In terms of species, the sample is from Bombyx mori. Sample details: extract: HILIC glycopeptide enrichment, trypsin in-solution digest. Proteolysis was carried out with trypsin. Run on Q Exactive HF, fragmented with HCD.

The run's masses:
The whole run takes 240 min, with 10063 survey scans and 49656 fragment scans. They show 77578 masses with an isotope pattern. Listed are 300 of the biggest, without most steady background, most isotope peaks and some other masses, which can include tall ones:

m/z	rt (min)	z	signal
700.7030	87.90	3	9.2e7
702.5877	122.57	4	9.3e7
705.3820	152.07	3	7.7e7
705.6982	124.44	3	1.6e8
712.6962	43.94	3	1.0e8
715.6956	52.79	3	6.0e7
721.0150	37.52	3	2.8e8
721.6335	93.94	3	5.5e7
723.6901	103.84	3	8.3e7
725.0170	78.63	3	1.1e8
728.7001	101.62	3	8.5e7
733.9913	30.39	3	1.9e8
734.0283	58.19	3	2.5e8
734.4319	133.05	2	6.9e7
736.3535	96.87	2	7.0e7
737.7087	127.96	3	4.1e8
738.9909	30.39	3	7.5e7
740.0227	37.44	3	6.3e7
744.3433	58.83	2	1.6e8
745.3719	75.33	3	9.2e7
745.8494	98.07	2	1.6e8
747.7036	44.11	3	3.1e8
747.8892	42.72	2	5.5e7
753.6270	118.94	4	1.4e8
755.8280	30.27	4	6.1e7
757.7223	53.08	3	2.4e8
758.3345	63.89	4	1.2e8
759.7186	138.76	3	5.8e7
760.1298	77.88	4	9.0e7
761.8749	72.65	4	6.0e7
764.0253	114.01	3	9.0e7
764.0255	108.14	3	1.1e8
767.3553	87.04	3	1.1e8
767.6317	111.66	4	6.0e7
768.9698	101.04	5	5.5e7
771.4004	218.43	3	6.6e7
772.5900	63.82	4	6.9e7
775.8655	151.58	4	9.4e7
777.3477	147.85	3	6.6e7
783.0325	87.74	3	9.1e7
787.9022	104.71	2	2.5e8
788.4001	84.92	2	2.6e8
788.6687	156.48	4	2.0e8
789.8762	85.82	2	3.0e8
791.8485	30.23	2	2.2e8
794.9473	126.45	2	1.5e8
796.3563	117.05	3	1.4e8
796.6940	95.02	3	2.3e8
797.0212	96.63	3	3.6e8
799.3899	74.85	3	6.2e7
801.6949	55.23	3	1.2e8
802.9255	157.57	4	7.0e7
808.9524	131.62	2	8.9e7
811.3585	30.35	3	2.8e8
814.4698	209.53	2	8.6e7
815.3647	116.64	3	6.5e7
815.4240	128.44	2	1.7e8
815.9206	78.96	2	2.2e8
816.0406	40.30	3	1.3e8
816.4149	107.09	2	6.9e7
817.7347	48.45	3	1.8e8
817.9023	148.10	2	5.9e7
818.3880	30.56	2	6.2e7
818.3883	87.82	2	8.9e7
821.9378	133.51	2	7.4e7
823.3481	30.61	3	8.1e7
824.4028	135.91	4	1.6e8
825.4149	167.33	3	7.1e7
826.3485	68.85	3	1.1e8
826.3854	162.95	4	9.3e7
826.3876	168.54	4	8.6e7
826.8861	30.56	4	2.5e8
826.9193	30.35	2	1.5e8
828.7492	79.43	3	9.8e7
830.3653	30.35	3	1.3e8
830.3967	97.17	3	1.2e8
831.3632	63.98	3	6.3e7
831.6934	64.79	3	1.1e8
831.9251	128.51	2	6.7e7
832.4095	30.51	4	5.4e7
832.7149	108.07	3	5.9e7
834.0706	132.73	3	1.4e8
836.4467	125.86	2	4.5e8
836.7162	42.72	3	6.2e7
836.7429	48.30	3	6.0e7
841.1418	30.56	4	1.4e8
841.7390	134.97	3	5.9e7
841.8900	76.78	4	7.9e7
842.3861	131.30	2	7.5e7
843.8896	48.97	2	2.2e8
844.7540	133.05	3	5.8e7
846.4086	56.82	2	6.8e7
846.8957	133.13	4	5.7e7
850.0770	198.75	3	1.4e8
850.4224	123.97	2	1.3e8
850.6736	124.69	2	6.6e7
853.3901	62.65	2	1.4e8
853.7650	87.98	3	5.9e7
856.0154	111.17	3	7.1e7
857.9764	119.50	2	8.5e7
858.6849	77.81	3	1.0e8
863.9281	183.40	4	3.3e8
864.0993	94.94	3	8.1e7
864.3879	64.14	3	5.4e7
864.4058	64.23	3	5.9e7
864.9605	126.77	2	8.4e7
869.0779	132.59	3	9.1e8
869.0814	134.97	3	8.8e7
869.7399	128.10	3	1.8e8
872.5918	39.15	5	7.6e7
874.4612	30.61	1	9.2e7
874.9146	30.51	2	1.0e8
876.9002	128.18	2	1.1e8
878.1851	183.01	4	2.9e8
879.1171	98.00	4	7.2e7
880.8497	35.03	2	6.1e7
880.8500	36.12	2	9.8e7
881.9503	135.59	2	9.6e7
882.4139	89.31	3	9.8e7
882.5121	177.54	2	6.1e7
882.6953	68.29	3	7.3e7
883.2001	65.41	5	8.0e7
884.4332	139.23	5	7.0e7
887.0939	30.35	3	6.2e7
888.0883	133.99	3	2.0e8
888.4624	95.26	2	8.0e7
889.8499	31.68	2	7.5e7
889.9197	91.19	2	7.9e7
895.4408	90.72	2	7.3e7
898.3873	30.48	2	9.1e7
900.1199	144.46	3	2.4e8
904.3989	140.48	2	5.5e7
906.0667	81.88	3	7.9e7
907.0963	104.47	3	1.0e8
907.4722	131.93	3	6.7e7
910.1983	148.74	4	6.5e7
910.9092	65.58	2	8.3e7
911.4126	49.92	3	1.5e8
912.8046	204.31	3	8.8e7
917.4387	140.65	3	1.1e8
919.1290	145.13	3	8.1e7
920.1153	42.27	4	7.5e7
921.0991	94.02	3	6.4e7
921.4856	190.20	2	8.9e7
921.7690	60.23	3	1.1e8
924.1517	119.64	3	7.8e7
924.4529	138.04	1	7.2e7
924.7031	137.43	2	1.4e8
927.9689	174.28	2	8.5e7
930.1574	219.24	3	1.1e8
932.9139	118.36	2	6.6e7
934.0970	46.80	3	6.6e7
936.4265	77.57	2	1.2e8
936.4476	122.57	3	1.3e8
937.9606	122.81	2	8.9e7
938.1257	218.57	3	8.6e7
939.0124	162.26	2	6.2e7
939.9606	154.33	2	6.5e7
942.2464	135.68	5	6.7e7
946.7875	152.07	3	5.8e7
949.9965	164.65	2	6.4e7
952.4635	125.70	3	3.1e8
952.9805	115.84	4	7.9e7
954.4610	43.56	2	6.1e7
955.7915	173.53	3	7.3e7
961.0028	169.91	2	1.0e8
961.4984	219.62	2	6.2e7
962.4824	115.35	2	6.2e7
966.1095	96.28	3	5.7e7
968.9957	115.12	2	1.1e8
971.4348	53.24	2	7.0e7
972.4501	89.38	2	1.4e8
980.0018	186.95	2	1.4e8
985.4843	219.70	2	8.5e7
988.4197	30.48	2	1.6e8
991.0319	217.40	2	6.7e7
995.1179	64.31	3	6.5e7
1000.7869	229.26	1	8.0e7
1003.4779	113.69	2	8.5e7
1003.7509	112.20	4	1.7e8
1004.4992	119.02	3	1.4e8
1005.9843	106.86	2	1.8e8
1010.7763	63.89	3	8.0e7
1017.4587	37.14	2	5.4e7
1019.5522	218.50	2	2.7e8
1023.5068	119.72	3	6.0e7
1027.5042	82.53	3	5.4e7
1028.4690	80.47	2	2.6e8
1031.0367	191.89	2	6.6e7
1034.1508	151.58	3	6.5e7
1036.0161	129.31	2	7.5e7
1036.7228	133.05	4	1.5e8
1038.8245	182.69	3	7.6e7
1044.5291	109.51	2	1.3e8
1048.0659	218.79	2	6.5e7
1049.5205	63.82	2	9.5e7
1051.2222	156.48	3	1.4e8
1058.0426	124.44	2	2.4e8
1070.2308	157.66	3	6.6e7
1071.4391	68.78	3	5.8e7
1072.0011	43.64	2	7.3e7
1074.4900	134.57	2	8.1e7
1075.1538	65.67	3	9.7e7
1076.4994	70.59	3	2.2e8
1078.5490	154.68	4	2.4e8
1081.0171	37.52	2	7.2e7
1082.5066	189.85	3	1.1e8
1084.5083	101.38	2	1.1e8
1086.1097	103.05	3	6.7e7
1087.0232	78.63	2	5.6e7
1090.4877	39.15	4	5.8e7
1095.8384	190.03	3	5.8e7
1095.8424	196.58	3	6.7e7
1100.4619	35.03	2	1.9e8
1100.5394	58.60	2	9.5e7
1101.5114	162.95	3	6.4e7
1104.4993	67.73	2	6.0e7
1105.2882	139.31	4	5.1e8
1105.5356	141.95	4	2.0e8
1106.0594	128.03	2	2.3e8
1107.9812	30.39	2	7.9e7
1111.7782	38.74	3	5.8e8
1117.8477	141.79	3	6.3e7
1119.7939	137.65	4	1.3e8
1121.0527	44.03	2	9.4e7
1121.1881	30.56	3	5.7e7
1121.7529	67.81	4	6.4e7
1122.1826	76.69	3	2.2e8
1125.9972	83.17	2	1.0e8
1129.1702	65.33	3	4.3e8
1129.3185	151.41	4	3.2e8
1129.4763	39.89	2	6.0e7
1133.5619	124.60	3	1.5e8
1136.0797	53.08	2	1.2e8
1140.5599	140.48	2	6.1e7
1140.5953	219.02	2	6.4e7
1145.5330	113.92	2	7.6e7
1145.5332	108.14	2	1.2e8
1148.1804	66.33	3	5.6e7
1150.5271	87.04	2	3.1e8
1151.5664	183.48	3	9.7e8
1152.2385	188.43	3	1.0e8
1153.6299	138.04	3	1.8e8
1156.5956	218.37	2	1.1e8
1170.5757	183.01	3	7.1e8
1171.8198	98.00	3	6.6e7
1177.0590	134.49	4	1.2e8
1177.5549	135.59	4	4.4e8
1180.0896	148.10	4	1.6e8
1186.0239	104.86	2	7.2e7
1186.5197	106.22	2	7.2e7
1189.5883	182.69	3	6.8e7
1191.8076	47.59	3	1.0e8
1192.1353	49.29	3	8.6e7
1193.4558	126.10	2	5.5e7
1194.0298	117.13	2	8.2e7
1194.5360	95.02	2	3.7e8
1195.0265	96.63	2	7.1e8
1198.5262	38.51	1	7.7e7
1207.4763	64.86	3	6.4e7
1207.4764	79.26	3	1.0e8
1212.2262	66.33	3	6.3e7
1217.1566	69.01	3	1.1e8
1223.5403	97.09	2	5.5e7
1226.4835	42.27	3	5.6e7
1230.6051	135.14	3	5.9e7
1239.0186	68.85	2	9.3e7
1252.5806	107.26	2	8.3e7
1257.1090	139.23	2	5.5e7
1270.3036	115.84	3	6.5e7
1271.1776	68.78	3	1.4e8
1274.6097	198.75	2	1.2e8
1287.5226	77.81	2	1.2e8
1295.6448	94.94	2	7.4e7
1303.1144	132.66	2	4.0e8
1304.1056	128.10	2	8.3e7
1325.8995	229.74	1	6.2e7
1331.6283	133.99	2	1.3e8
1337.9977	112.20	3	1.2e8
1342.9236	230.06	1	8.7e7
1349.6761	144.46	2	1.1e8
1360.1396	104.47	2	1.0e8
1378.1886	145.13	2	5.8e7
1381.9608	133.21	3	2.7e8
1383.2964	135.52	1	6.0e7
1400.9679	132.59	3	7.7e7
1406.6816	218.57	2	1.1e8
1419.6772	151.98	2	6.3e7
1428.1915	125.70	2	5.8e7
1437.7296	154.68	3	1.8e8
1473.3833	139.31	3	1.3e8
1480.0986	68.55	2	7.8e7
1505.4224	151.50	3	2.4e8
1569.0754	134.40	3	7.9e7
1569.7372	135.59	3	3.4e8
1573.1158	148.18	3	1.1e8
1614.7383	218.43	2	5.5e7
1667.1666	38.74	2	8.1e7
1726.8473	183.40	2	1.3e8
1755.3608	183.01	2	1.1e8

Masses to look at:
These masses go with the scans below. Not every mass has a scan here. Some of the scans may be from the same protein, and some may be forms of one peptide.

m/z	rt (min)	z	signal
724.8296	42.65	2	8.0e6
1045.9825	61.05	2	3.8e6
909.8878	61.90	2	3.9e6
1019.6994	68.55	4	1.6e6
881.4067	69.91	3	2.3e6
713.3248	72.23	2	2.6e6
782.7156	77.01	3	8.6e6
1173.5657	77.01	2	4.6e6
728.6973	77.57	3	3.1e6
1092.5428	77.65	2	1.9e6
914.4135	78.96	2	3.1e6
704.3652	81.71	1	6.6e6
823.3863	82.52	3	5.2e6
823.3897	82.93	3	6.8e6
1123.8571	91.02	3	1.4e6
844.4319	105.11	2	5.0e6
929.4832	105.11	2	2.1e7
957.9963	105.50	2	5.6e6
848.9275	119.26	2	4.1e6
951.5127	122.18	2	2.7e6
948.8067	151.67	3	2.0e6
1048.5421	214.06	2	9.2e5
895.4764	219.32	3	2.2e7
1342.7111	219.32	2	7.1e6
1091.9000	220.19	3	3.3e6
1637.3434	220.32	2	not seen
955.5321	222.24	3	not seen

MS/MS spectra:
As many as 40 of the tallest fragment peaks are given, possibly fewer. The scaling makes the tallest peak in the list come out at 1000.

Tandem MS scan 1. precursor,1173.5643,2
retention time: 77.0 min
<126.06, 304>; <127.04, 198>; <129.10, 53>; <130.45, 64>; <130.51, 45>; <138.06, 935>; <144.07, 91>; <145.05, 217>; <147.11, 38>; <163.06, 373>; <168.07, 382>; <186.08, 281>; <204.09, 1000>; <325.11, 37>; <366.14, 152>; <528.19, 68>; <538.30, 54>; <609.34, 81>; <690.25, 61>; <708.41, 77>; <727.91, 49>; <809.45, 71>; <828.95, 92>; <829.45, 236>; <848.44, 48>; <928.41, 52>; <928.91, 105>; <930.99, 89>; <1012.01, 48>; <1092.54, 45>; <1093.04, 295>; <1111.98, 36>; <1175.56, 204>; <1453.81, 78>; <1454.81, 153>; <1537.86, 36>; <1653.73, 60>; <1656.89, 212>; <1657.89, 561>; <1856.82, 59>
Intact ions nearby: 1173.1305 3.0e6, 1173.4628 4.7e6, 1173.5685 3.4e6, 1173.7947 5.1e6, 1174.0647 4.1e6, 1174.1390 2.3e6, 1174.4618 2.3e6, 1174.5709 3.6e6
Shortlist: {"SSILHAVTPSN[Glycan:HexNAc2Hex3]VTK": 0.90}
Source protein: 5'-nucleotidase (733033, A0A8R2R5W1)
Fragment annotation:
129.10  y1-H2O
138.06  HexNAc fragment
144.07  HexNAc fragment
147.11  y1
168.07  HexNAc-2H2O
186.08  HexNAc-H2O
204.09  HexNAc
366.14  HexHexNAc
528.19  Hex2HexNAc
538.30  b5
609.34  b6
708.41  b7
809.45  b8
828.95  Y1(2+)
1092.54  Y4(2+)
1453.81  Y0
1656.89  Y1

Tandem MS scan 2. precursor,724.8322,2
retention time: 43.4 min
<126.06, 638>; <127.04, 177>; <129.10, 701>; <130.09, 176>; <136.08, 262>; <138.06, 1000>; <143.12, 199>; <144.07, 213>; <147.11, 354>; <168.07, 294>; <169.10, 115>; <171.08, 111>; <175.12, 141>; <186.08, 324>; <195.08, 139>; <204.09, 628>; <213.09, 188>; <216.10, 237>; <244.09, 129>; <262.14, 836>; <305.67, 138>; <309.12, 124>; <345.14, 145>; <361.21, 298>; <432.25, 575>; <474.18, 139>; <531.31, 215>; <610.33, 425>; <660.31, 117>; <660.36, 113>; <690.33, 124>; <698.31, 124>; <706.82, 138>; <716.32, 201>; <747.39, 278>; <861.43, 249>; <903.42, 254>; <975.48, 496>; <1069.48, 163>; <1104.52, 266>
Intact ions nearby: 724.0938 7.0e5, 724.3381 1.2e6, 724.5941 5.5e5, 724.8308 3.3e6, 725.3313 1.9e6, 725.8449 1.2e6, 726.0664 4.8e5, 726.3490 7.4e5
Shortlist: {"[Acetyl]-STNENNSEVAVDK": 0.99}
Source protein: Uncharacterized protein (101744904, A0A8R1WIU2)
Fragment annotation:
129.10  y1-H2O
130.09  y1-NH3
147.11  y1
213.09  b2-H2O
216.10  int TN
244.09  int NE
262.14  y2
345.14  b3
361.21  y3
432.25  y4
474.18  b4
531.31  y5
660.31  y12(2+)
660.36  y6
716.32  precursor-NH3(2+)
747.39  y7
861.43  y8
975.48  y9
1104.52  y10

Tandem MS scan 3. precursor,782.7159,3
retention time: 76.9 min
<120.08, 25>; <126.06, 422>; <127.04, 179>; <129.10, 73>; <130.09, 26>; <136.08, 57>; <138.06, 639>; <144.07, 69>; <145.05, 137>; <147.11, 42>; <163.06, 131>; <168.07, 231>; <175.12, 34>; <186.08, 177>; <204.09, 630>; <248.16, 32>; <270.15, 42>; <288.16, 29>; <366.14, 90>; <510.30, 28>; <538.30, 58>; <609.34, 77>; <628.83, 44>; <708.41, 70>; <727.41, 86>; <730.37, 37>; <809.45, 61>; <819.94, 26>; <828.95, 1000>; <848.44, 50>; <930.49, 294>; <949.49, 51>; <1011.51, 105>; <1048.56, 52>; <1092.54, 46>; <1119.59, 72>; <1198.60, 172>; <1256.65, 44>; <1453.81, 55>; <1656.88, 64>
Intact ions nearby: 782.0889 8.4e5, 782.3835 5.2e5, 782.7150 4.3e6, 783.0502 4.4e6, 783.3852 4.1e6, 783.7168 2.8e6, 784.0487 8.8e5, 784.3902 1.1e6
Shortlist: {"SSILHAVTPSN[Glycan:HexNAc2Hex3]VTK": 0.90}
Source protein: 5'-nucleotidase (733033, A0A8R2R5W1)
Fragment annotation:
129.10  y1-H2O
130.09  y1-NH3
138.06  HexNAc fragment
144.07  HexNAc fragment
147.11  y1
168.07  HexNAc-2H2O
186.08  HexNAc-H2O
204.09  HexNAc
248.16  y2
270.15  b3-H2O
288.16  b3
366.14  HexHexNAc
510.30  a5
538.30  b5
609.34  b6
708.41  b7
727.41  Y0(2+)
809.45  b8
828.95  Y1(2+)
930.49  Y2(2+)
1011.51  Y3(2+)
1092.54  Y4(2+)
1453.81  Y0
1656.88  Y1

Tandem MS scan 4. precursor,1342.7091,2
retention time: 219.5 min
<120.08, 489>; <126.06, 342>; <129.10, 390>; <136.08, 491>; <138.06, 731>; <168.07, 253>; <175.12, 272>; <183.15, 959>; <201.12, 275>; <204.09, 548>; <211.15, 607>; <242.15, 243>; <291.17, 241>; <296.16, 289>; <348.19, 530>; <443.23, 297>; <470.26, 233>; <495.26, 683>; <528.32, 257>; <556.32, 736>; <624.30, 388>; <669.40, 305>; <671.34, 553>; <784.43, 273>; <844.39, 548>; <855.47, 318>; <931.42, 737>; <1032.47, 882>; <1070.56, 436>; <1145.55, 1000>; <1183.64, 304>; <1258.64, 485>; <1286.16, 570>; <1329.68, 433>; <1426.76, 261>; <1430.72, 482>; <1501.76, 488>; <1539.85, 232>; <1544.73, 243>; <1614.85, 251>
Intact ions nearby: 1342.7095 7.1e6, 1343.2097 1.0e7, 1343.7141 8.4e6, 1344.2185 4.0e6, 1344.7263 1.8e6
Shortlist: {"LPPTFLDASQLATAILTSGYEFGSGK": 0.99}
Source protein: ATP synthase subunit gamma (732965, Q1HPX4)
Fragment annotation:
120.08  imm(F)
129.10  y1-H2O
136.08  imm(Y)
183.15  a2
211.15  b2
242.15  int QL
291.17  y3
296.16  int PPT
348.19  y4
443.23  int PPTF
495.26  y5
528.32  a5
556.32  b5
624.30  y6
669.40  b6
671.34  int PPTFLD
784.43  b7
844.39  y8
855.47  b8
931.42  y9
1032.47  y10
1070.56  b10
1145.55  y11
1183.64  b11
1258.64  y12
1286.16  y25(2+)
1329.68  y13
1426.76  b14
1430.72  y14
1501.76  y15
1539.85  b15
1614.85  y16

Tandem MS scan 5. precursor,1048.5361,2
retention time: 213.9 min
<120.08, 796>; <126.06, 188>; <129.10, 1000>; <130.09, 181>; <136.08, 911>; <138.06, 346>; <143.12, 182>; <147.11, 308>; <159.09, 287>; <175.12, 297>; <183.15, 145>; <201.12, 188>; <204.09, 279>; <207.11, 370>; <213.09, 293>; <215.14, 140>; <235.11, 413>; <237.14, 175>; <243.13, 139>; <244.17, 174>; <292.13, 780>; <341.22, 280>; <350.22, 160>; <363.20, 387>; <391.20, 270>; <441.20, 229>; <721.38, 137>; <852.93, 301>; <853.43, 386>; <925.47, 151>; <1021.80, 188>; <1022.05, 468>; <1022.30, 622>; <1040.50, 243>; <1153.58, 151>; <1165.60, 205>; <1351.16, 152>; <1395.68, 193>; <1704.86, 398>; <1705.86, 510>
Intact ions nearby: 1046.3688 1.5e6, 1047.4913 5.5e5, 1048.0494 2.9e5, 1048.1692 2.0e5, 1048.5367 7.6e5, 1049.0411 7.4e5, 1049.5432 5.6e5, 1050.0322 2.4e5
Shortlist: {"TMLELLNQLDGFSSTADIK": 0.90}
Source protein: AAA+ ATPase domain-containing protein (A0A8R2AK78)
Fragment annotation:
120.08  imm(F)
129.10  y1-H2O
130.09  y1-NH3
147.11  y1
721.38  y7
925.47  y9
1040.50  y10
1153.58  y11
1395.68  y13

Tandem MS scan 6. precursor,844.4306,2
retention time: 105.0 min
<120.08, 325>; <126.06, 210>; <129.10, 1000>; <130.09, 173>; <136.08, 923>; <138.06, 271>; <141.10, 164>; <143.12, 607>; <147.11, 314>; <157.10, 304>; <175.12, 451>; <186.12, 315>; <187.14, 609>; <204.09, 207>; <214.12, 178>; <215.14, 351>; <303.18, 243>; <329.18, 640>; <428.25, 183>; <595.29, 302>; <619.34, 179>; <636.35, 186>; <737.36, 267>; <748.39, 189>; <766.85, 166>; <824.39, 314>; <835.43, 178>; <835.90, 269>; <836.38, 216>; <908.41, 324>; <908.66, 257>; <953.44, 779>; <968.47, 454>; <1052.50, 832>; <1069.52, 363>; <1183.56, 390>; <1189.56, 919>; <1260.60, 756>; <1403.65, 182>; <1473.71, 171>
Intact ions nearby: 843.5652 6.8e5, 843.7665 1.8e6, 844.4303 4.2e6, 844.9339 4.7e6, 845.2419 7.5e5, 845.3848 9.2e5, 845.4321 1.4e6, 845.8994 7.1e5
Shortlist: {"TINVAHVEYQTEQR": 0.99}
Source protein: Elongation factor Tu (692807, Q2F6A6)
Fragment annotation:
136.08  imm(Y)
175.12  y1
186.12  int NV-CO
187.14  a2
214.12  int NV
215.14  b2
303.18  y2
329.18  b3
428.25  b4
595.29  y9(2+)
636.35  b6
737.36  y12(2+)
824.39  y6
953.44  y7
1052.50  y8
1189.56  y9
1260.60  y10
1473.71  y12

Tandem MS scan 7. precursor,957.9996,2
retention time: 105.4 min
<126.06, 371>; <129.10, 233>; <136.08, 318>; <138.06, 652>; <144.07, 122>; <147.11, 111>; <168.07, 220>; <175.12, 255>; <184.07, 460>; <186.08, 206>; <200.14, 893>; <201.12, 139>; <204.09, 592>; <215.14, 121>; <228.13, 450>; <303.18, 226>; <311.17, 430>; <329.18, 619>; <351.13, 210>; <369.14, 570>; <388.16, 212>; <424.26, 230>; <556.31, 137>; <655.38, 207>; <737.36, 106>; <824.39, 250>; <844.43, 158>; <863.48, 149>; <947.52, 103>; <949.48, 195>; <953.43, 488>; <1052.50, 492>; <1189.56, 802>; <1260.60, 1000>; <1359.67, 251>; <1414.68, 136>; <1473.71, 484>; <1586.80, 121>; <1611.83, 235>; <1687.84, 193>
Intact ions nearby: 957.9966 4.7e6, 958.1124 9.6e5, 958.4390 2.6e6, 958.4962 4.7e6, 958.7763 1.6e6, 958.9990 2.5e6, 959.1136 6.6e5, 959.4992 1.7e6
Compared with scan 6, this peptide measures about 227.14 Da heavier. Shared peaks include scan 6's y2, y6, y7, y8, y9, y10, y12 and y12(2+). Shifted by that mass: that scan's b3 to 556.31 (b5 here), b4 to 655.38 (b6 here), b6 to 863.48 (b8 here).
Shortlist: {"[Carbamidomethyl]-GITINVAHVEYQTEQR": 0.70}
Source protein: Elongation factor Tu (692807, Q2F6A6), if the peptide is right
Fragment annotation:
136.08  imm(Y)
175.12  y1
200.14  a2
215.14  int IT
228.13  b2
303.18  y2
311.17  b3-H2O
329.18  b3
424.26  b4-H2O
556.31  b5
655.38  b6
737.36  y12(2+)
824.39  y6
844.43  y14(2+)
863.48  b8
949.48  precursor-NH3(2+)
953.43  y7
1052.50  y8
1189.56  y9
1260.60  y10
1359.67  y11
1473.71  y12
1586.80  y13
1687.84  y14

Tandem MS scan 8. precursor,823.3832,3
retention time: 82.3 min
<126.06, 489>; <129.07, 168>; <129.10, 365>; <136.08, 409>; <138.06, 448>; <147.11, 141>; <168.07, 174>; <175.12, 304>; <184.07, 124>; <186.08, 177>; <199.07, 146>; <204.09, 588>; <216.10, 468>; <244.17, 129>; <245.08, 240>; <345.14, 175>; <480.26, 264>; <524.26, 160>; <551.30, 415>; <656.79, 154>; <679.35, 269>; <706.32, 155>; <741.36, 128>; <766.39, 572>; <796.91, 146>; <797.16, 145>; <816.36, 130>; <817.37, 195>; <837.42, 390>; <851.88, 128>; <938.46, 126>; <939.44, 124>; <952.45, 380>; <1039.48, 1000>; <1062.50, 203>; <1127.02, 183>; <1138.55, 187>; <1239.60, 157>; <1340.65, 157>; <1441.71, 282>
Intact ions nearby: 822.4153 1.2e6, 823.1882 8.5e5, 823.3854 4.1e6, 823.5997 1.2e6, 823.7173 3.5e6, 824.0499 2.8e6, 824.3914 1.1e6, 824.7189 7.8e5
Shortlist: {"TNETESISHETTVSDASQASFAR": 0.99}
Source protein: PDZ domain-containing protein (A0A8R2CAA1)
Fragment annotation:
175.12  y1
199.07  b2-NH3
216.10  b2
345.14  b3
480.26  y4
551.30  y5
656.79  b12-H2O(2+)
679.35  y6
706.32  b13-H2O(2+)
766.39  y7
816.36  b15(2+)
817.37  precursor-H2O(3+)
837.42  y8
851.88  b16(2+)
952.45  y9
1039.48  y10
1062.50  y20(2+)
1127.02  y21(2+)
1138.55  y11
1239.60  y12
1340.65  y13

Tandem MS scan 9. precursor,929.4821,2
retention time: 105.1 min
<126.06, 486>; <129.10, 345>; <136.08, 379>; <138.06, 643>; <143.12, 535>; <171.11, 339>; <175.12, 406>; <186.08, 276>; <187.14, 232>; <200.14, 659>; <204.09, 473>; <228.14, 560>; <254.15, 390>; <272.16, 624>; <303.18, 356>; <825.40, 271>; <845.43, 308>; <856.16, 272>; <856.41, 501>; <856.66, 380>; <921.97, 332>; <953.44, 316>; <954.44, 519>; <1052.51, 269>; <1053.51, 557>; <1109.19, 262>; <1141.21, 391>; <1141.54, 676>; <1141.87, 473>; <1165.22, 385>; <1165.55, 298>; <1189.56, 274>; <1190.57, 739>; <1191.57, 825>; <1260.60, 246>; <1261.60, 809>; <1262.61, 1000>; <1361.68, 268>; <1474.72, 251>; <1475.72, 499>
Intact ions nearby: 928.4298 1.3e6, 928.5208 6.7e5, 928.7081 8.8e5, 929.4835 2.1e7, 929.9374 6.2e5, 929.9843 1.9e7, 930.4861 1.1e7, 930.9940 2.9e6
Relative to scan 6, the neutral mass is about 170.10 Da heavier. The two peak together, so the shorter may have broken off the longer in the ion source. The peaks in common include scan 6's y1, y2, y7, y8, y9 and y10.
Shortlist: {"GITINVAHVEYQTEQR": 0.99}
Source protein: Elongation factor Tu (692807, Q2F6A6)
Fragment annotation:
136.08  imm(Y)
143.12  a2
171.11  b2
175.12  y1
254.15  b3-H2O
272.16  b3
303.18  y2
953.44  y7
1052.51  y8
1189.56  y9
1260.60  y10

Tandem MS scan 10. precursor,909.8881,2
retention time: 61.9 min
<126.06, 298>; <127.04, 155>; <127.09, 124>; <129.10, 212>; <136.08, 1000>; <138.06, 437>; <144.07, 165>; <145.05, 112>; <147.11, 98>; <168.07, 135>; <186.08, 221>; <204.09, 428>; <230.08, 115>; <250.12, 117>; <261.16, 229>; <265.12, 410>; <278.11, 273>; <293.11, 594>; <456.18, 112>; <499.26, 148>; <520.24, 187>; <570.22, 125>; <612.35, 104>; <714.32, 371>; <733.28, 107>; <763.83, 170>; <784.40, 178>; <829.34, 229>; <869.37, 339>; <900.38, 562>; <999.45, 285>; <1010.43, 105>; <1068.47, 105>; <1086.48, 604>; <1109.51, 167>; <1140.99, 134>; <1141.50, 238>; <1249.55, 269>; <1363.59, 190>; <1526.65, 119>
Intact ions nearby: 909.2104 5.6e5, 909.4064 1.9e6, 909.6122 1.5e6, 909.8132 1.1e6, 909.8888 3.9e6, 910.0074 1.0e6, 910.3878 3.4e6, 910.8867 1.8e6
Shortlist: {"YEYNYSVADGHSGDNK": 0.99}
Source protein: Putative cuticle protein (BmorCPR98, C0H6U0)
Fragment annotation:
129.10  y1-H2O
136.08  imm(Y)
147.11  y1
230.08  int DN
250.12  int YN-CO
261.16  y2
265.12  a2
278.11  int YN
293.11  b2
456.18  b3
520.24  y5
570.22  b4
714.32  y7
733.28  b5
763.83  y14(2+)
829.34  y8
900.38  y9
999.45  y10
1068.47  y11-H2O
1086.48  y11
1249.55  y12
1363.59  y13
1526.65  y14

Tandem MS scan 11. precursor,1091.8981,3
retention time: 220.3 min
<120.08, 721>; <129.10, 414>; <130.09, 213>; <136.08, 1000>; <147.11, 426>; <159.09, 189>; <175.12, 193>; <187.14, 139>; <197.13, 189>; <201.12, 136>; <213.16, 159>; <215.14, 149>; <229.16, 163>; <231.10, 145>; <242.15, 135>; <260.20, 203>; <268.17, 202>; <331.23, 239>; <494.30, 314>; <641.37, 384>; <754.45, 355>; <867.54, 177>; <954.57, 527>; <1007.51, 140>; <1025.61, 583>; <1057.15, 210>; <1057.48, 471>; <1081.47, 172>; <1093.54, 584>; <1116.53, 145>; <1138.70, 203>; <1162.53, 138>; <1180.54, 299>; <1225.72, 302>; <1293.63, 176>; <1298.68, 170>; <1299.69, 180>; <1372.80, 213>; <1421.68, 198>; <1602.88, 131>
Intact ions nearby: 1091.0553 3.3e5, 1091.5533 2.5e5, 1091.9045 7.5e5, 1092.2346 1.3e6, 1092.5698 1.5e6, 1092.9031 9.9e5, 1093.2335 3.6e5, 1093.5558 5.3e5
Shortlist: {"LTAYDSLDSDVLQSYTEFSLASLLFYALK": 0.99}
Source protein: ATP synthase subunit gamma (732965, Q1HPX4)
Fragment annotation:
120.08  imm(F)
129.10  y1-H2O
130.09  y1-NH3
136.08  imm(Y)
147.11  y1
187.14  a2
197.13  b2-H2O
201.12  int SL
213.16  int VL
215.14  b2
231.10  int TE
242.15  int LQ
260.20  y2
268.17  b3-H2O
331.23  y3
494.30  y4
641.37  y5
754.45  y6
867.54  y7
954.57  y8
1025.61  y9
1081.47  b10
1138.70  y10
1162.53  b11-H2O
1180.54  b11
1225.72  y11
1293.63  b12
1372.80  y12
1421.68  b13
1602.88  y14

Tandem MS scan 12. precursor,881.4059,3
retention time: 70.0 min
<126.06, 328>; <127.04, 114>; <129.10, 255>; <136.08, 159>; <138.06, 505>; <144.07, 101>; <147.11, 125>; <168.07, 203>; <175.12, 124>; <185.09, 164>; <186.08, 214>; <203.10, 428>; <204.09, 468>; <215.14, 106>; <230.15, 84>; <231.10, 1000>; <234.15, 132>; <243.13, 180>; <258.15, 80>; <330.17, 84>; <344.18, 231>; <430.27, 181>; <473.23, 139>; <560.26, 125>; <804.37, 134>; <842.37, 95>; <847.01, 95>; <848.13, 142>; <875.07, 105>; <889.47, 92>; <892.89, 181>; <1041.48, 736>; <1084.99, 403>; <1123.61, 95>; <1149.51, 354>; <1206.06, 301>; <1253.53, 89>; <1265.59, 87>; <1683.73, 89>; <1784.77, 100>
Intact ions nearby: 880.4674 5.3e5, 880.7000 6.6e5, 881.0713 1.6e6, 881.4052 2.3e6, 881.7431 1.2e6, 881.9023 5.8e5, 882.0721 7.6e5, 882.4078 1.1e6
Shortlist: {"TEIESPSITSTDDSSSDSKDEPVSK as its M+1 isotope": 0.90}
Source protein: Serine/threonine-protein phosphatase 4 regulatory subunit 2 (101742642, A0A8R1WI03)
Fragment annotation:
129.10  y1-H2O
147.11  y1
185.09  int SP
203.10  a2
215.14  int IT
231.10  b2
234.15  y2
243.13  int EI
330.17  int IES
344.18  b3
430.27  y4
473.23  b4
560.26  b5
804.37  y23(3+)
842.37  y16(2+)
875.07  precursor-H2O(3+)
889.47  y8
892.89  y17(2+)
1041.48  y20(2+)
1084.99  y21(2+)
1149.51  y22(2+)
1206.06  y23(2+)
1265.59  y12
1683.73  y16
1784.77  y17

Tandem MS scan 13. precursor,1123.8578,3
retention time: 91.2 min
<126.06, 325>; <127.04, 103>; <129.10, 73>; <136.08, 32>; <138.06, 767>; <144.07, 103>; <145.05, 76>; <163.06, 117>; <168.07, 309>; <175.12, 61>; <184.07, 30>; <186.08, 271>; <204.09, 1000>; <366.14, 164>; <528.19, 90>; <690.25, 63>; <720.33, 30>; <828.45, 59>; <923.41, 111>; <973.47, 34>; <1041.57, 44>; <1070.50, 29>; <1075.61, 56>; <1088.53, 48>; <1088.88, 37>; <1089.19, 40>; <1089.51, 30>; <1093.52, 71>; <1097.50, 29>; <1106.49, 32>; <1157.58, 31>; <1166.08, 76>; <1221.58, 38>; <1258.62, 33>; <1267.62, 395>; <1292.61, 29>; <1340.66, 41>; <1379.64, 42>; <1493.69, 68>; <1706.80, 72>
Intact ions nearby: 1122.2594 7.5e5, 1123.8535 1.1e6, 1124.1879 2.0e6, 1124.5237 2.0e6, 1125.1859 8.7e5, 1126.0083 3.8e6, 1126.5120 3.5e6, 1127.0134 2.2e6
Shortlist: {"ILDSVSNVNVNSAQGISTQDNR plus an N-glycan near 1038 Da; its composition is open": 0.90}
Source protein: Uncharacterized protein (A0A8R2GA55)
Fragment annotation:
138.06  HexNAc fragment
144.07  HexNAc fragment
168.07  HexNAc-2H2O
175.12  y1
186.08  HexNAc-H2O
204.09  HexNAc
366.14  HexHexNAc
528.19  Hex2HexNAc
720.33  y6
828.45  b8
1041.57  b10
1166.08  Y0(2+)
1267.62  Y1(2+)
1340.66  Y1+Fuc(2+)

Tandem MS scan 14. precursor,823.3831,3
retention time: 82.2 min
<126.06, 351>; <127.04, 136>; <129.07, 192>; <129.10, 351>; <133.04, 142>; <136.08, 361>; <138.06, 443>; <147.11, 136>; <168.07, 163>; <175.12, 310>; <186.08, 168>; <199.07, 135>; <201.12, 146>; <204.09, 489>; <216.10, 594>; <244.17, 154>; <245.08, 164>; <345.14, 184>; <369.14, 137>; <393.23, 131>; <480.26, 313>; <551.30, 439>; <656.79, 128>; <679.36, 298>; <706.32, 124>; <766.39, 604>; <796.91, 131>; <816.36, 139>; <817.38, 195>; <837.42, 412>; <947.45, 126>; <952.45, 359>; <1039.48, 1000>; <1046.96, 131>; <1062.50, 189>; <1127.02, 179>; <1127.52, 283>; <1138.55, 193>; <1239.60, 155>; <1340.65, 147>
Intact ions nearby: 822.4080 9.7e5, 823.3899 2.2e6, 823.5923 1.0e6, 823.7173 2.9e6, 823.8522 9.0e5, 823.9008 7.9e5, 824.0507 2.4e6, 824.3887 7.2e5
The same precursor as scan 8 and at about the same time. Shared peaks include scan 8's y8, y9, y10, y11, y12, y13, y20(2+) and y21(2+).
Shortlist: {"TNETESISHETTVSDASQASFAR": 0.99}
Source protein: PDZ domain-containing protein (A0A8R2CAA1)
Fragment annotation:
175.12  y1
199.07  b2-NH3
201.12  int SI
216.10  b2
345.14  b3
393.23  y3
480.26  y4
551.30  y5
656.79  b12-H2O(2+)
679.36  y6
706.32  b13-H2O(2+)
766.39  y7
816.36  b15(2+)
817.38  precursor-H2O(3+)
837.42  y8
947.45  y18(2+)
952.45  y9
1039.48  y10
1062.50  y20(2+)
1127.02  y21(2+)
1127.52  y21(2+)+i
1138.55  y11
1239.60  y12
1340.65  y13

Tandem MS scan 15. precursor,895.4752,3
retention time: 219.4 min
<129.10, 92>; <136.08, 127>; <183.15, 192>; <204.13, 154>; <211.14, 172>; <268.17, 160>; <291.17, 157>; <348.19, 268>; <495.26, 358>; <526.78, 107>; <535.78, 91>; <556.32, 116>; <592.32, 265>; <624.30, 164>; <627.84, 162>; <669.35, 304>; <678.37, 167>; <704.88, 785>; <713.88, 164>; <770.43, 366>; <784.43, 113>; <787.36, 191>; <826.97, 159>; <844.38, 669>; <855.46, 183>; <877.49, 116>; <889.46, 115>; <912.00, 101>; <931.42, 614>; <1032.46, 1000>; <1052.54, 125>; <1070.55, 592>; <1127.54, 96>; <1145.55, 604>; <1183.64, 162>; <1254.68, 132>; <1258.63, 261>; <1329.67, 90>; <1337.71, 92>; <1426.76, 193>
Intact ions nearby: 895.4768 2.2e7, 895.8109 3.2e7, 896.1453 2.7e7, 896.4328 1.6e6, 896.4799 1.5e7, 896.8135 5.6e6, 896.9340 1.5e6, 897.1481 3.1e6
Same neutral mass as scan 4, at another charge and at about the same time. Recurring here: that scan's y5, y6, y8, y9, y10, y11, y12 and y13.
Shortlist: {"LPPTFLDASQLATAILTSGYEFGSGK": 0.85, "PLPTFLDASQLATAILTSGYEFGSGK": 0.10}
The peaks leave doubt about the order of one residue pair.
Source protein: ATP synthase subunit gamma (732965, Q1HPX4)
Fragment annotation, taking the likeliest candidate:
129.10  y1-H2O
136.08  imm(Y)
183.15  a2
204.13  y2
211.14  b2
291.17  y3
348.19  y4
495.26  y5
556.32  b5
624.30  y6
784.43  b7
787.36  y7
844.38  y8
855.46  b8
889.46  precursor-H2O(3+)
931.42  y9
1032.46  y10
1052.54  b10-H2O
1070.55  b10
1127.54  y11-H2O
1145.55  y11
1183.64  b11
1254.68  b12
1258.63  y12
1329.67  y13
1337.71  b13-H2O
1426.76  b14

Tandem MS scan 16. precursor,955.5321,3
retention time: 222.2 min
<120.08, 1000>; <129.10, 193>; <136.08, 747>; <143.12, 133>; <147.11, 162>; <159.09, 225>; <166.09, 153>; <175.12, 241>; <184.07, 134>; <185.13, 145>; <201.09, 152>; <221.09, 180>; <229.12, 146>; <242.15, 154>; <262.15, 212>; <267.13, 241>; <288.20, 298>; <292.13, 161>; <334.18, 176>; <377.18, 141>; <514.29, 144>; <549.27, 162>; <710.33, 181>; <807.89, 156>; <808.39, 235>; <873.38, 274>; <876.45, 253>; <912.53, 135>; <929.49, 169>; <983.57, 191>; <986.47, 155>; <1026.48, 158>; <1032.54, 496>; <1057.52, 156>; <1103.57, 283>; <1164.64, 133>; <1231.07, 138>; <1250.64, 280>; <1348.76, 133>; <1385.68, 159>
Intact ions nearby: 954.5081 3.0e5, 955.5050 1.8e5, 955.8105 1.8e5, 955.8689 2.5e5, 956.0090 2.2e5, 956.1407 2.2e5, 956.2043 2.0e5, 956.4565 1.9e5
Shortlist: {"ADTLLPWFPIVESGELIATGFISFLK": 0.60}
Source protein: Uncharacterized protein (A0A8R2LUD1), if the peptide is right
Fragment annotation:
120.08  imm(F)
129.10  y1-H2O
147.11  y1
159.09  imm(W)
377.18  int ATGF
514.29  b5
912.53  y8
983.57  y9

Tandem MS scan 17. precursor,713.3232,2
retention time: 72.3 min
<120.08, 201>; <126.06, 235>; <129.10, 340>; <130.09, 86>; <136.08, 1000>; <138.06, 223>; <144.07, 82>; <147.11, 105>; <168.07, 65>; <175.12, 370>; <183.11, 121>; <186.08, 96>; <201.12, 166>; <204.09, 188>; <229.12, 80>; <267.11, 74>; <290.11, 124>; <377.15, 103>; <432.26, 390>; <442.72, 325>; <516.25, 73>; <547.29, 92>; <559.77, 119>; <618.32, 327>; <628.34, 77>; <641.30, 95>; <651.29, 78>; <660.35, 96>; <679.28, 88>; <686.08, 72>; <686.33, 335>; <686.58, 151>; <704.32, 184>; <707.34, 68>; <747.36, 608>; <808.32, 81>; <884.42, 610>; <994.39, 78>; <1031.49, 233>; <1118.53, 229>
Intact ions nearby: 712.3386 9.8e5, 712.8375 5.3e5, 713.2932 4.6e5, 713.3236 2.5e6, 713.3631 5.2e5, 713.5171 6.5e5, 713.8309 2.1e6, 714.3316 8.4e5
Shortlist: {"GSYSFHEADGSIR": 0.99}
Source protein: Putative cuticle protein (BmorCPR98, C0H6U0)
Fragment annotation:
120.08  imm(F)
136.08  imm(Y)
175.12  y1
183.11  int SI-H2O
201.12  int SI
267.11  int HE
290.11  b3-H2O
377.15  b4-H2O
432.26  y4
442.72  y8(2+)
516.25  y9(2+)
547.29  y5
559.77  y10(2+)
618.32  y6
641.30  y11(2+)
651.29  a6
679.28  b6
704.32  precursor-H2O(2+)
747.36  y7
808.32  b7
884.42  y8
994.39  b9
1031.49  y9
1118.53  y10

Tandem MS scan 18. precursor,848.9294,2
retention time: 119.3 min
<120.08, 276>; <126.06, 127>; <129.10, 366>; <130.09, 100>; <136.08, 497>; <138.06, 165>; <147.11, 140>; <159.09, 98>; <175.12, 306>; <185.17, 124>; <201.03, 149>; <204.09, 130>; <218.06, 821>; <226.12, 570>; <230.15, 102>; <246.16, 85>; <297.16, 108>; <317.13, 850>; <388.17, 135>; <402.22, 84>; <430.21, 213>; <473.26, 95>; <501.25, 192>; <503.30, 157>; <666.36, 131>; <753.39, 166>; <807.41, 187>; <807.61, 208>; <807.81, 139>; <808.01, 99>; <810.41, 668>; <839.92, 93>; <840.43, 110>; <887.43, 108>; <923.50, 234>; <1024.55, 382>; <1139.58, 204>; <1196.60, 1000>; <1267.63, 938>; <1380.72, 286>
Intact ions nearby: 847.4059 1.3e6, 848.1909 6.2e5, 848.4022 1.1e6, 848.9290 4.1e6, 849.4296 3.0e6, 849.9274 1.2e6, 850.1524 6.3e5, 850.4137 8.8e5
Shortlist: {"GC[Carbamidomethyl]VIAGDTLGSYGSLAR": 0.99}
Source protein: Proteasome subunit beta (A0A8R2ALR6)
Fragment annotation:
136.08  imm(Y)
175.12  y1
218.06  b2
246.16  y2
317.13  b3
402.22  a4
430.21  b4
473.26  a5
501.25  b5
503.30  y5
666.36  y6
753.39  y7
810.41  y8
839.92  precursor-H2O(2+)
840.43  precursor-H2O(2+)+i
887.43  b9
923.50  y9
1024.55  y10
1139.58  y11
1196.60  y12
1267.63  y13
1380.72  y14

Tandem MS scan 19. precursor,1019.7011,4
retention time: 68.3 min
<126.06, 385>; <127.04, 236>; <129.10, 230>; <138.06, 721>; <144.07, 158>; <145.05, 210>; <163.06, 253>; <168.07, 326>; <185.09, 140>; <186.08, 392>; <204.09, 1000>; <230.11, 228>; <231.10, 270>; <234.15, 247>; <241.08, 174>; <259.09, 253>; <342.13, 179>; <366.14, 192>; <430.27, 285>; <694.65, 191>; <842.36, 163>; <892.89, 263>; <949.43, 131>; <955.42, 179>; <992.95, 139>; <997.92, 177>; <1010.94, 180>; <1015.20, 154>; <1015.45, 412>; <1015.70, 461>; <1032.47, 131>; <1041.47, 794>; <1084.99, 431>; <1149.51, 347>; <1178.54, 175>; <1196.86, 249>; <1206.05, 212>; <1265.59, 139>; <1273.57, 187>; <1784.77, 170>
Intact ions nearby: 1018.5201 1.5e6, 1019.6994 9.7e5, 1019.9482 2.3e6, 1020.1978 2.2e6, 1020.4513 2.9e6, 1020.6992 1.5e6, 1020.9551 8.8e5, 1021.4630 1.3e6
Shortlist: {"EETQGDSSETENKTEIESPSITSTDDSSSDSKDEPVSK": 0.90}
Source protein: Serine/threonine-protein phosphatase 4 regulatory subunit 2 (101742642, A0A8R1WI03)
Fragment annotation:
129.10  y1-H2O
185.09  int SP
230.11  int TQ
231.10  a2
234.15  y2
241.08  b2-H2O
259.09  b2
342.13  b3-H2O
430.27  y4
694.65  y20(3+)
842.36  y16(2+)
892.89  y17(2+)
949.43  y18(2+)
992.95  y19(2+)
997.92  b18(2+)
1015.45  precursor-NH3(4+)
1015.70  precursor-NH3(4+)+i
1032.47  y20-H2O(2+)
1041.47  y20(2+)
1084.99  y21(2+)
1149.51  y22(2+)
1196.86  y34(3+)
1206.05  y23(2+)
1265.59  y12
1784.77  y17

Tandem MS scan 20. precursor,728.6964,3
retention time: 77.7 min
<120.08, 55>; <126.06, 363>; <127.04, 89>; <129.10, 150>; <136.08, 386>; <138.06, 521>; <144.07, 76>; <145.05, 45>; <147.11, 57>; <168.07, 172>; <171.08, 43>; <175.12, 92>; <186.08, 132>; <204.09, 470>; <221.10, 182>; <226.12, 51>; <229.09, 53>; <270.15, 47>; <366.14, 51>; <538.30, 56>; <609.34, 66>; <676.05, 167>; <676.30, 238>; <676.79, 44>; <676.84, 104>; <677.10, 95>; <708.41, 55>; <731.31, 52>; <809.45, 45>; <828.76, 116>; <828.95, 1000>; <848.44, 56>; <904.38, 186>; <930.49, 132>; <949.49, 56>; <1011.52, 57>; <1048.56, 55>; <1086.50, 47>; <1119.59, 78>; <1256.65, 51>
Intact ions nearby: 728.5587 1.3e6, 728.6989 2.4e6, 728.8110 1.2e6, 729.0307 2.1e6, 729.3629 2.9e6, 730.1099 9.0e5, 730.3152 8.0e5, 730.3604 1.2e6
Shortlist: {"SSILHAVTPSN[Glycan:HexNAc2Hex2]VTK": 0.90}
Source protein: 5'-nucleotidase (733033, A0A8R2R5W1)
Fragment annotation:
129.10  y1-H2O
138.06  HexNAc fragment
144.07  HexNAc fragment
147.11  y1
168.07  HexNAc-2H2O
186.08  HexNAc-H2O
204.09  HexNAc
270.15  b3-H2O
366.14  HexHexNAc
538.30  b5
609.34  b6
708.41  b7
809.45  b8
828.95  Y1(2+)
930.49  Y2(2+)
1011.52  Y3(2+)

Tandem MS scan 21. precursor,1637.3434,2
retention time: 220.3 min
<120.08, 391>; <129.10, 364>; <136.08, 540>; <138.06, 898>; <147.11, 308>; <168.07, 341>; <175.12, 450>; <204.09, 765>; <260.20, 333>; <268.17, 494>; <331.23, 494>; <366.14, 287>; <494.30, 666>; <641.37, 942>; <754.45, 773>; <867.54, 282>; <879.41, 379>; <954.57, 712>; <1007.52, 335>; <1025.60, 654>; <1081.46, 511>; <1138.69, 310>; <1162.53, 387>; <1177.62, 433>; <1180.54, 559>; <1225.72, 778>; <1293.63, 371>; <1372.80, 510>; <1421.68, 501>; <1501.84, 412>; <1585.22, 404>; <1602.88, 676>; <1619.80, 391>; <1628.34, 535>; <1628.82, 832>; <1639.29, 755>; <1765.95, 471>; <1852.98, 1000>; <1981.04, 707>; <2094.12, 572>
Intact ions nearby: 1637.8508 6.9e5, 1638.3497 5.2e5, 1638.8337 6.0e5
Same neutral mass as scan 11, at another charge and at about the same time. Shared peaks include that scan's y6, y7, y8, y9, y10, y11, y12 and y14.
Shortlist: {"LTAYDSLDSDVLQSYTEFSLASLLFYALK": 0.99}
Source protein: ATP synthase subunit gamma (732965, Q1HPX4)
Fragment annotation:
120.08  imm(F)
129.10  y1-H2O
136.08  imm(Y)
147.11  y1
260.20  y2
268.17  b3-H2O
331.23  y3
494.30  y4
641.37  y5
754.45  y6
867.54  y7
879.41  b8
954.57  y8
1025.60  y9
1081.46  b10
1138.69  y10
1162.53  b11-H2O
1180.54  b11
1225.72  y11
1293.63  b12
1372.80  y12
1421.68  b13
1501.84  y13
1602.88  y14
1628.34  precursor-H2O(2+)
1628.82  precursor-NH3(2+)
1765.95  y15
1852.98  y16
1981.04  y17
2094.12  y18

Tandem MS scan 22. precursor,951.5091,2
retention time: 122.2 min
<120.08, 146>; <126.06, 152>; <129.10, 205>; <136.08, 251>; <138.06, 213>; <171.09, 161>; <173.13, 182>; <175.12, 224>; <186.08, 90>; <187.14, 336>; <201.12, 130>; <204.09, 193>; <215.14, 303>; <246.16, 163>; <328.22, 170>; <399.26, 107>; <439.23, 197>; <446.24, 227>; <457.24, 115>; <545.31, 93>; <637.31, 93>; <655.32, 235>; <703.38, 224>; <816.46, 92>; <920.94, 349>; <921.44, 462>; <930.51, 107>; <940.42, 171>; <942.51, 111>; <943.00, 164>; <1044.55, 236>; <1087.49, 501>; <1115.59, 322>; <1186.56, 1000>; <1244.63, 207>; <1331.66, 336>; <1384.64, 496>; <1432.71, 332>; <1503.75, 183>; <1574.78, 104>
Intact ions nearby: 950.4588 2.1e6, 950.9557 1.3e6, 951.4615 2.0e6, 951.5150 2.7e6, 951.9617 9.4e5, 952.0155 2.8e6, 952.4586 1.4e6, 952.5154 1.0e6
Shortlist: {"TILAATSEANNLSAVAEAR": 0.99}
Source protein: GB1/RHD3-type G domain-containing protein (101745423, A0A8R1WJH9)
Fragment annotation:
173.13  int LS-CO
175.12  y1
187.14  a2
201.12  int LS
215.14  b2
246.16  y2
328.22  b3
399.26  b4
446.24  y4
457.24  y9-NH3(2+)
545.31  y5
703.38  y7
816.46  y8
930.51  y9
943.00  precursor-NH3(2+)
1044.55  y10
1115.59  y11
1244.63  y12
1331.66  y13
1432.71  y14
1503.75  y15
1574.78  y16

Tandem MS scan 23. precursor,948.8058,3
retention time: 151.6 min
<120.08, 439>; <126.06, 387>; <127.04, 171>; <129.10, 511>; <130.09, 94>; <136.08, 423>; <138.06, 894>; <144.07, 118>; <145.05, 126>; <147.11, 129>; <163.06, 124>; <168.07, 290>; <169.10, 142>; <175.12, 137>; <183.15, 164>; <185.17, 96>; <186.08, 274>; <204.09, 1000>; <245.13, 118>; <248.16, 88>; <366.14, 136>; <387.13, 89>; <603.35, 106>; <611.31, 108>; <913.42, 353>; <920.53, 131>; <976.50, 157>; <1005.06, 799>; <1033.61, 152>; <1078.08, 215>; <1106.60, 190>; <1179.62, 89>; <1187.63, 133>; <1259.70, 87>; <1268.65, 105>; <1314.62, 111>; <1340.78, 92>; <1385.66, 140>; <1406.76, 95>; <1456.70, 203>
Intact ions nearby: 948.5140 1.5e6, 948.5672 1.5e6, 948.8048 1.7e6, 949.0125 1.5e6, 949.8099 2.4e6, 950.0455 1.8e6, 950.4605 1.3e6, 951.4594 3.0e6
Shortlist: {"KDFVIFGILPN[Glycan:HexNAc2Hex3Fuc1]NTVTK": 0.90}
Source protein: Uncharacterized protein (A0A8R2GA55)
Fragment annotation:
120.08  imm(F)
129.10  y1-H2O
130.09  y1-NH3
138.06  HexNAc fragment
144.07  HexNAc fragment
147.11  y1
168.07  HexNAc-2H2O
186.08  HexNAc-H2O
204.09  HexNAc
248.16  y2
366.14  HexHexNAc
603.35  b5
920.53  b8
1005.06  Y1(2+)
1033.61  b9
1078.08  Y1+Fuc(2+)
1106.60  Y2(2+)
1179.62  Y2+Fuc(2+)
1187.63  Y3(2+)
1268.65  Y4(2+)

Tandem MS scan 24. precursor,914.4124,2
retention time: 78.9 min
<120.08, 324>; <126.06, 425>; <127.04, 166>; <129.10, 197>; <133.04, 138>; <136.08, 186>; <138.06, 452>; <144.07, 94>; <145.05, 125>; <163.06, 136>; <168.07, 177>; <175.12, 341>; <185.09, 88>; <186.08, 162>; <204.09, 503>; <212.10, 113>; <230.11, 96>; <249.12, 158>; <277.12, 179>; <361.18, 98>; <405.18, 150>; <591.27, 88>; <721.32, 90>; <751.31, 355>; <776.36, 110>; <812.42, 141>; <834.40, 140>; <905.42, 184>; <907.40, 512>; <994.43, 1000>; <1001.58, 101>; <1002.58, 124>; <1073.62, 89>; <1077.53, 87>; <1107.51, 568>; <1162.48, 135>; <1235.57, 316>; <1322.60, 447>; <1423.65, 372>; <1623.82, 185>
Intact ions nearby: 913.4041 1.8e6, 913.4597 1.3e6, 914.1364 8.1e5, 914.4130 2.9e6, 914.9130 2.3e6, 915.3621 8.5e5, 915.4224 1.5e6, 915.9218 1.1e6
Shortlist: {"FEQTSQLSGVC[Carbamidomethyl]TEADR": 0.99}
Source protein: 5'-nucleotidase (733033, A0A8R2R5W1)
Fragment annotation:
120.08  imm(F)
133.04  imm(C(cam))
175.12  y1
212.10  int QT-H2O
230.11  int QT
249.12  a2
277.12  b2
361.18  y3
405.18  b3
591.27  y5
721.32  b6
751.31  y6
776.36  y14(2+)
834.40  b7
905.42  precursor-H2O(2+)
907.40  y8
994.43  y9
1077.53  b10
1107.51  y10
1235.57  y11
1322.60  y12
1423.65  y13

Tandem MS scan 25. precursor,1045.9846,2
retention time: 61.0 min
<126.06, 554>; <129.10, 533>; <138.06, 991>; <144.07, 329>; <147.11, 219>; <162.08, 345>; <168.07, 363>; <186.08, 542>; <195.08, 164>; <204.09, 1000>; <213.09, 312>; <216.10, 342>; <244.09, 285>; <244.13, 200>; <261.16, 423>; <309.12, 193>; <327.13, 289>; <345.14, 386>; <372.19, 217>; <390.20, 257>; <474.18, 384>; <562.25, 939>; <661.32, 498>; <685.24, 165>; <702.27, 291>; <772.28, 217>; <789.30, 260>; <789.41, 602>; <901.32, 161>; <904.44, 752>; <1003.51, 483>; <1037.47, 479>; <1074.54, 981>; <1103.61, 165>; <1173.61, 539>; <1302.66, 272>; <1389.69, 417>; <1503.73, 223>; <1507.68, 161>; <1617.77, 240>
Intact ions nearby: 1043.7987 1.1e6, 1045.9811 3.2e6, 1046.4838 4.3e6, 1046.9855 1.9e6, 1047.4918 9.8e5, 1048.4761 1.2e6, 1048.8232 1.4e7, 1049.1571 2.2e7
Relative to scan 2, this peptide measures about 642.30 Da heavier. Recurring here: that scan's b3, b4 and y1. Moved by the same mass: scan 2's y2 to 904.44 (y8 here), y3 to 1003.51 (y9 here), y4 to 1074.54 (y10 here), y5 to 1173.61 (y11 here), y6 to 1302.66 (y12 here).
Shortlist: {"[Acetyl]-STNENNSEVAVDKVGDENK": 0.99}
Source protein: Uncharacterized protein (101744904, A0A8R1WIU2)
Fragment annotation:
129.10  y1-H2O
147.11  y1
213.09  b2-H2O
216.10  int TN
244.09  int NE
244.13  y2-NH3
261.16  y2
327.13  b3-H2O
345.14  b3
372.19  y3-H2O
390.20  y3
474.18  b4
562.25  y5
661.32  y6
685.24  b6-NH3
702.27  b6
772.28  b7-NH3
789.30  b7
789.41  y7
901.32  b8-NH3
904.44  y8
1003.51  y9
1037.47  precursor-NH3(2+)
1074.54  y10
1173.61  y11
1302.66  y12
1389.69  y13
1503.73  y14
1617.77  y15

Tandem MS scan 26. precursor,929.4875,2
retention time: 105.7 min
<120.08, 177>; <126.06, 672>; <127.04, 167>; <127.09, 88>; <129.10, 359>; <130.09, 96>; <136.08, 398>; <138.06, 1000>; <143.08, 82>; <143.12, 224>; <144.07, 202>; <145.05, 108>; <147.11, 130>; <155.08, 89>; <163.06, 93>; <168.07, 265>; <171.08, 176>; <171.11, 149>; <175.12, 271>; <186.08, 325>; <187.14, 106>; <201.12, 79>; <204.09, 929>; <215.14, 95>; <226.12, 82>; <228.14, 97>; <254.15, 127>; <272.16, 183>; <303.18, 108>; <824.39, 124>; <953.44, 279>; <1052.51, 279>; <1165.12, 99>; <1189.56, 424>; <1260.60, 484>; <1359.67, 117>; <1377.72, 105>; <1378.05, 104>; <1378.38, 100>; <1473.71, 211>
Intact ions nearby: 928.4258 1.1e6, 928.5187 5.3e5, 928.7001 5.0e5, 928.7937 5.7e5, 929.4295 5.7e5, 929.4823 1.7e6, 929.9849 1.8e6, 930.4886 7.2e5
Same precursor as scan 9. Recurring here: scan 9's b2, b3, y1, y2, y7, y8, y9 and y10.
Shortlist: {"GITINVAHVEYQTEQR": 0.99}
Source protein: Elongation factor Tu (692807, Q2F6A6)
Fragment annotation:
136.08  imm(Y)
143.12  a2
171.11  b2
175.12  y1
254.15  b3-H2O
272.16  b3
303.18  y2
824.39  y6
953.44  y7
1052.51  y8
1189.56  y9
1260.60  y10
1359.67  y11
1473.71  y12

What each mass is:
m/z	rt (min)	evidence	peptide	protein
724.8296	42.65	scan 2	[Acetyl]-STNENNSEVAVDK	Uncharacterized protein (A0A8R1WIU2)
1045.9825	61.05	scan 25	[Acetyl]-STNENNSEVAVDKVGDENK	Uncharacterized protein (A0A8R1WIU2)
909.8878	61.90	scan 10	YEYNYSVADGHSGDNK	BmorCPR98
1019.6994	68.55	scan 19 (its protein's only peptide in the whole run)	EETQGDSSETENKTEIESPSITSTDDSSSDSKDEPVSK	Serine/threonine-protein phosphatase 4 regulatory subunit 2 (A0A8R1WI03) (rests on one peptide)
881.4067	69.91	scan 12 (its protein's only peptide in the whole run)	TEIESPSITSTDDSSSDSKDEPVSK as its M+1 isotope	Serine/threonine-protein phosphatase 4 regulatory subunit 2 (A0A8R1WI03) (rests on one peptide)
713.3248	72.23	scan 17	GSYSFHEADGSIR	BmorCPR98
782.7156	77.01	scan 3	SSILHAVTPSN[Glycan:HexNAc2Hex3]VTK	5'-nucleotidase (A0A8R2R5W1)
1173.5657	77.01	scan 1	SSILHAVTPSN[Glycan:HexNAc2Hex3]VTK	5'-nucleotidase (A0A8R2R5W1)
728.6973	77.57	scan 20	SSILHAVTPSN[Glycan:HexNAc2Hex2]VTK	5'-nucleotidase (A0A8R2R5W1)
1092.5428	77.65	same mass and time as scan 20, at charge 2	SSILHAVTPSN[Glycan:HexNAc2Hex2]VTK	5'-nucleotidase (A0A8R2R5W1)
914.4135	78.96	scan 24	FEQTSQLSGVC[Carbamidomethyl]TEADR	5'-nucleotidase (A0A8R2R5W1)
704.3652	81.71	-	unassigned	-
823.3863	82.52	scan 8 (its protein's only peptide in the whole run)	TNETESISHETTVSDASQASFAR	PDZ domain-containing protein (A0A8R2CAA1) (rests on one peptide)
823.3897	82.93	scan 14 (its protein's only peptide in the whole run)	TNETESISHETTVSDASQASFAR	PDZ domain-containing protein (A0A8R2CAA1) (rests on one peptide)
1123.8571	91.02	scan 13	ILDSVSNVNVNSAQGISTQDNR carrying about 1038 Da of N-glycan of unsettled composition	Uncharacterized protein (A0A8R2GA55)
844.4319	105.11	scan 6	TINVAHVEYQTEQR	Elongation factor Tu (Q2F6A6)
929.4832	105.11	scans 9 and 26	GITINVAHVEYQTEQR	Elongation factor Tu (Q2F6A6)
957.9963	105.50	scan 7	[Carbamidomethyl]-GITINVAHVEYQTEQR (uncertain)	Elongation factor Tu (Q2F6A6), if the peptide is right
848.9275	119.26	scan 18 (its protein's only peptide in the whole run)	GC[Carbamidomethyl]VIAGDTLGSYGSLAR	Proteasome subunit beta (A0A8R2ALR6) (rests on one peptide)
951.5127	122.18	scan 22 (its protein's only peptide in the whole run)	TILAATSEANNLSAVAEAR	GB1/RHD3-type G domain-containing protein (A0A8R1WJH9) (rests on one peptide)
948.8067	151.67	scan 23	KDFVIFGILPN[Glycan:HexNAc2Hex3Fuc1]NTVTK	Uncharacterized protein (A0A8R2GA55)
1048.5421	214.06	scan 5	TMLELLNQLDGFSSTADIK	AAA+ ATPase domain-containing protein (A0A8R2AK78)
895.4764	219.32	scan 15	LPPTFLDASQLATAILTSGYEFGSGK	ATP synthase subunit gamma (Q1HPX4)
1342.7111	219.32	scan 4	LPPTFLDASQLATAILTSGYEFGSGK	ATP synthase subunit gamma (Q1HPX4)
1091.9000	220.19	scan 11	LTAYDSLDSDVLQSYTEFSLASLLFYALK	ATP synthase subunit gamma (Q1HPX4)
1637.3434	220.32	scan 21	LTAYDSLDSDVLQSYTEFSLASLLFYALK	ATP synthase subunit gamma (Q1HPX4)
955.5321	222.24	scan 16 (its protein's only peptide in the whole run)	ADTLLPWFPIVESGELIATGFISFLK (uncertain)	Uncharacterized protein (A0A8R2LUD1), if the peptide is right (rests on one peptide)

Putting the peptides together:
- Scans 1, 3, 20 and 24: 2 peptides of 5'-nucleotidase (733033, A0A8R2R5W1). These scans cover residues 78-93 and 437-450 of its 620 residues.
- Scans 2 and 25: 2 peptides of Uncharacterized protein (101744904, A0A8R1WIU2). These scans cover residues 2-20 of its 116 residues.
- Scans 4, 11, 15 and 21: 2 peptides of ATP synthase subunit gamma (732965, Q1HPX4). These scans cover residues 157-182 and 213-241 of its 296 residues.
- Scans 6, 9 and 26: 2 peptides of Elongation factor Tu (692807, Q2F6A6). These scans cover residues 107-122 of its 465 residues. Scan 7 may belong here too.
- Scans 10 and 17: 2 peptides of Putative cuticle protein (BmorCPR98, C0H6U0). These scans cover residues 169-184 and 197-209 of its 248 residues.
- Scans 12 and 19: 2 peptides of Serine/threonine-protein phosphatase 4 regulatory subunit 2 (101742642, A0A8R1WI03). These scans cover residues 313-350 of its 475 residues.
- Scans 13 and 23: 2 peptides of Uncharacterized protein (A0A8R2GA55). These scans cover residues 871-892 and 1522-1537 of its 2443 residues.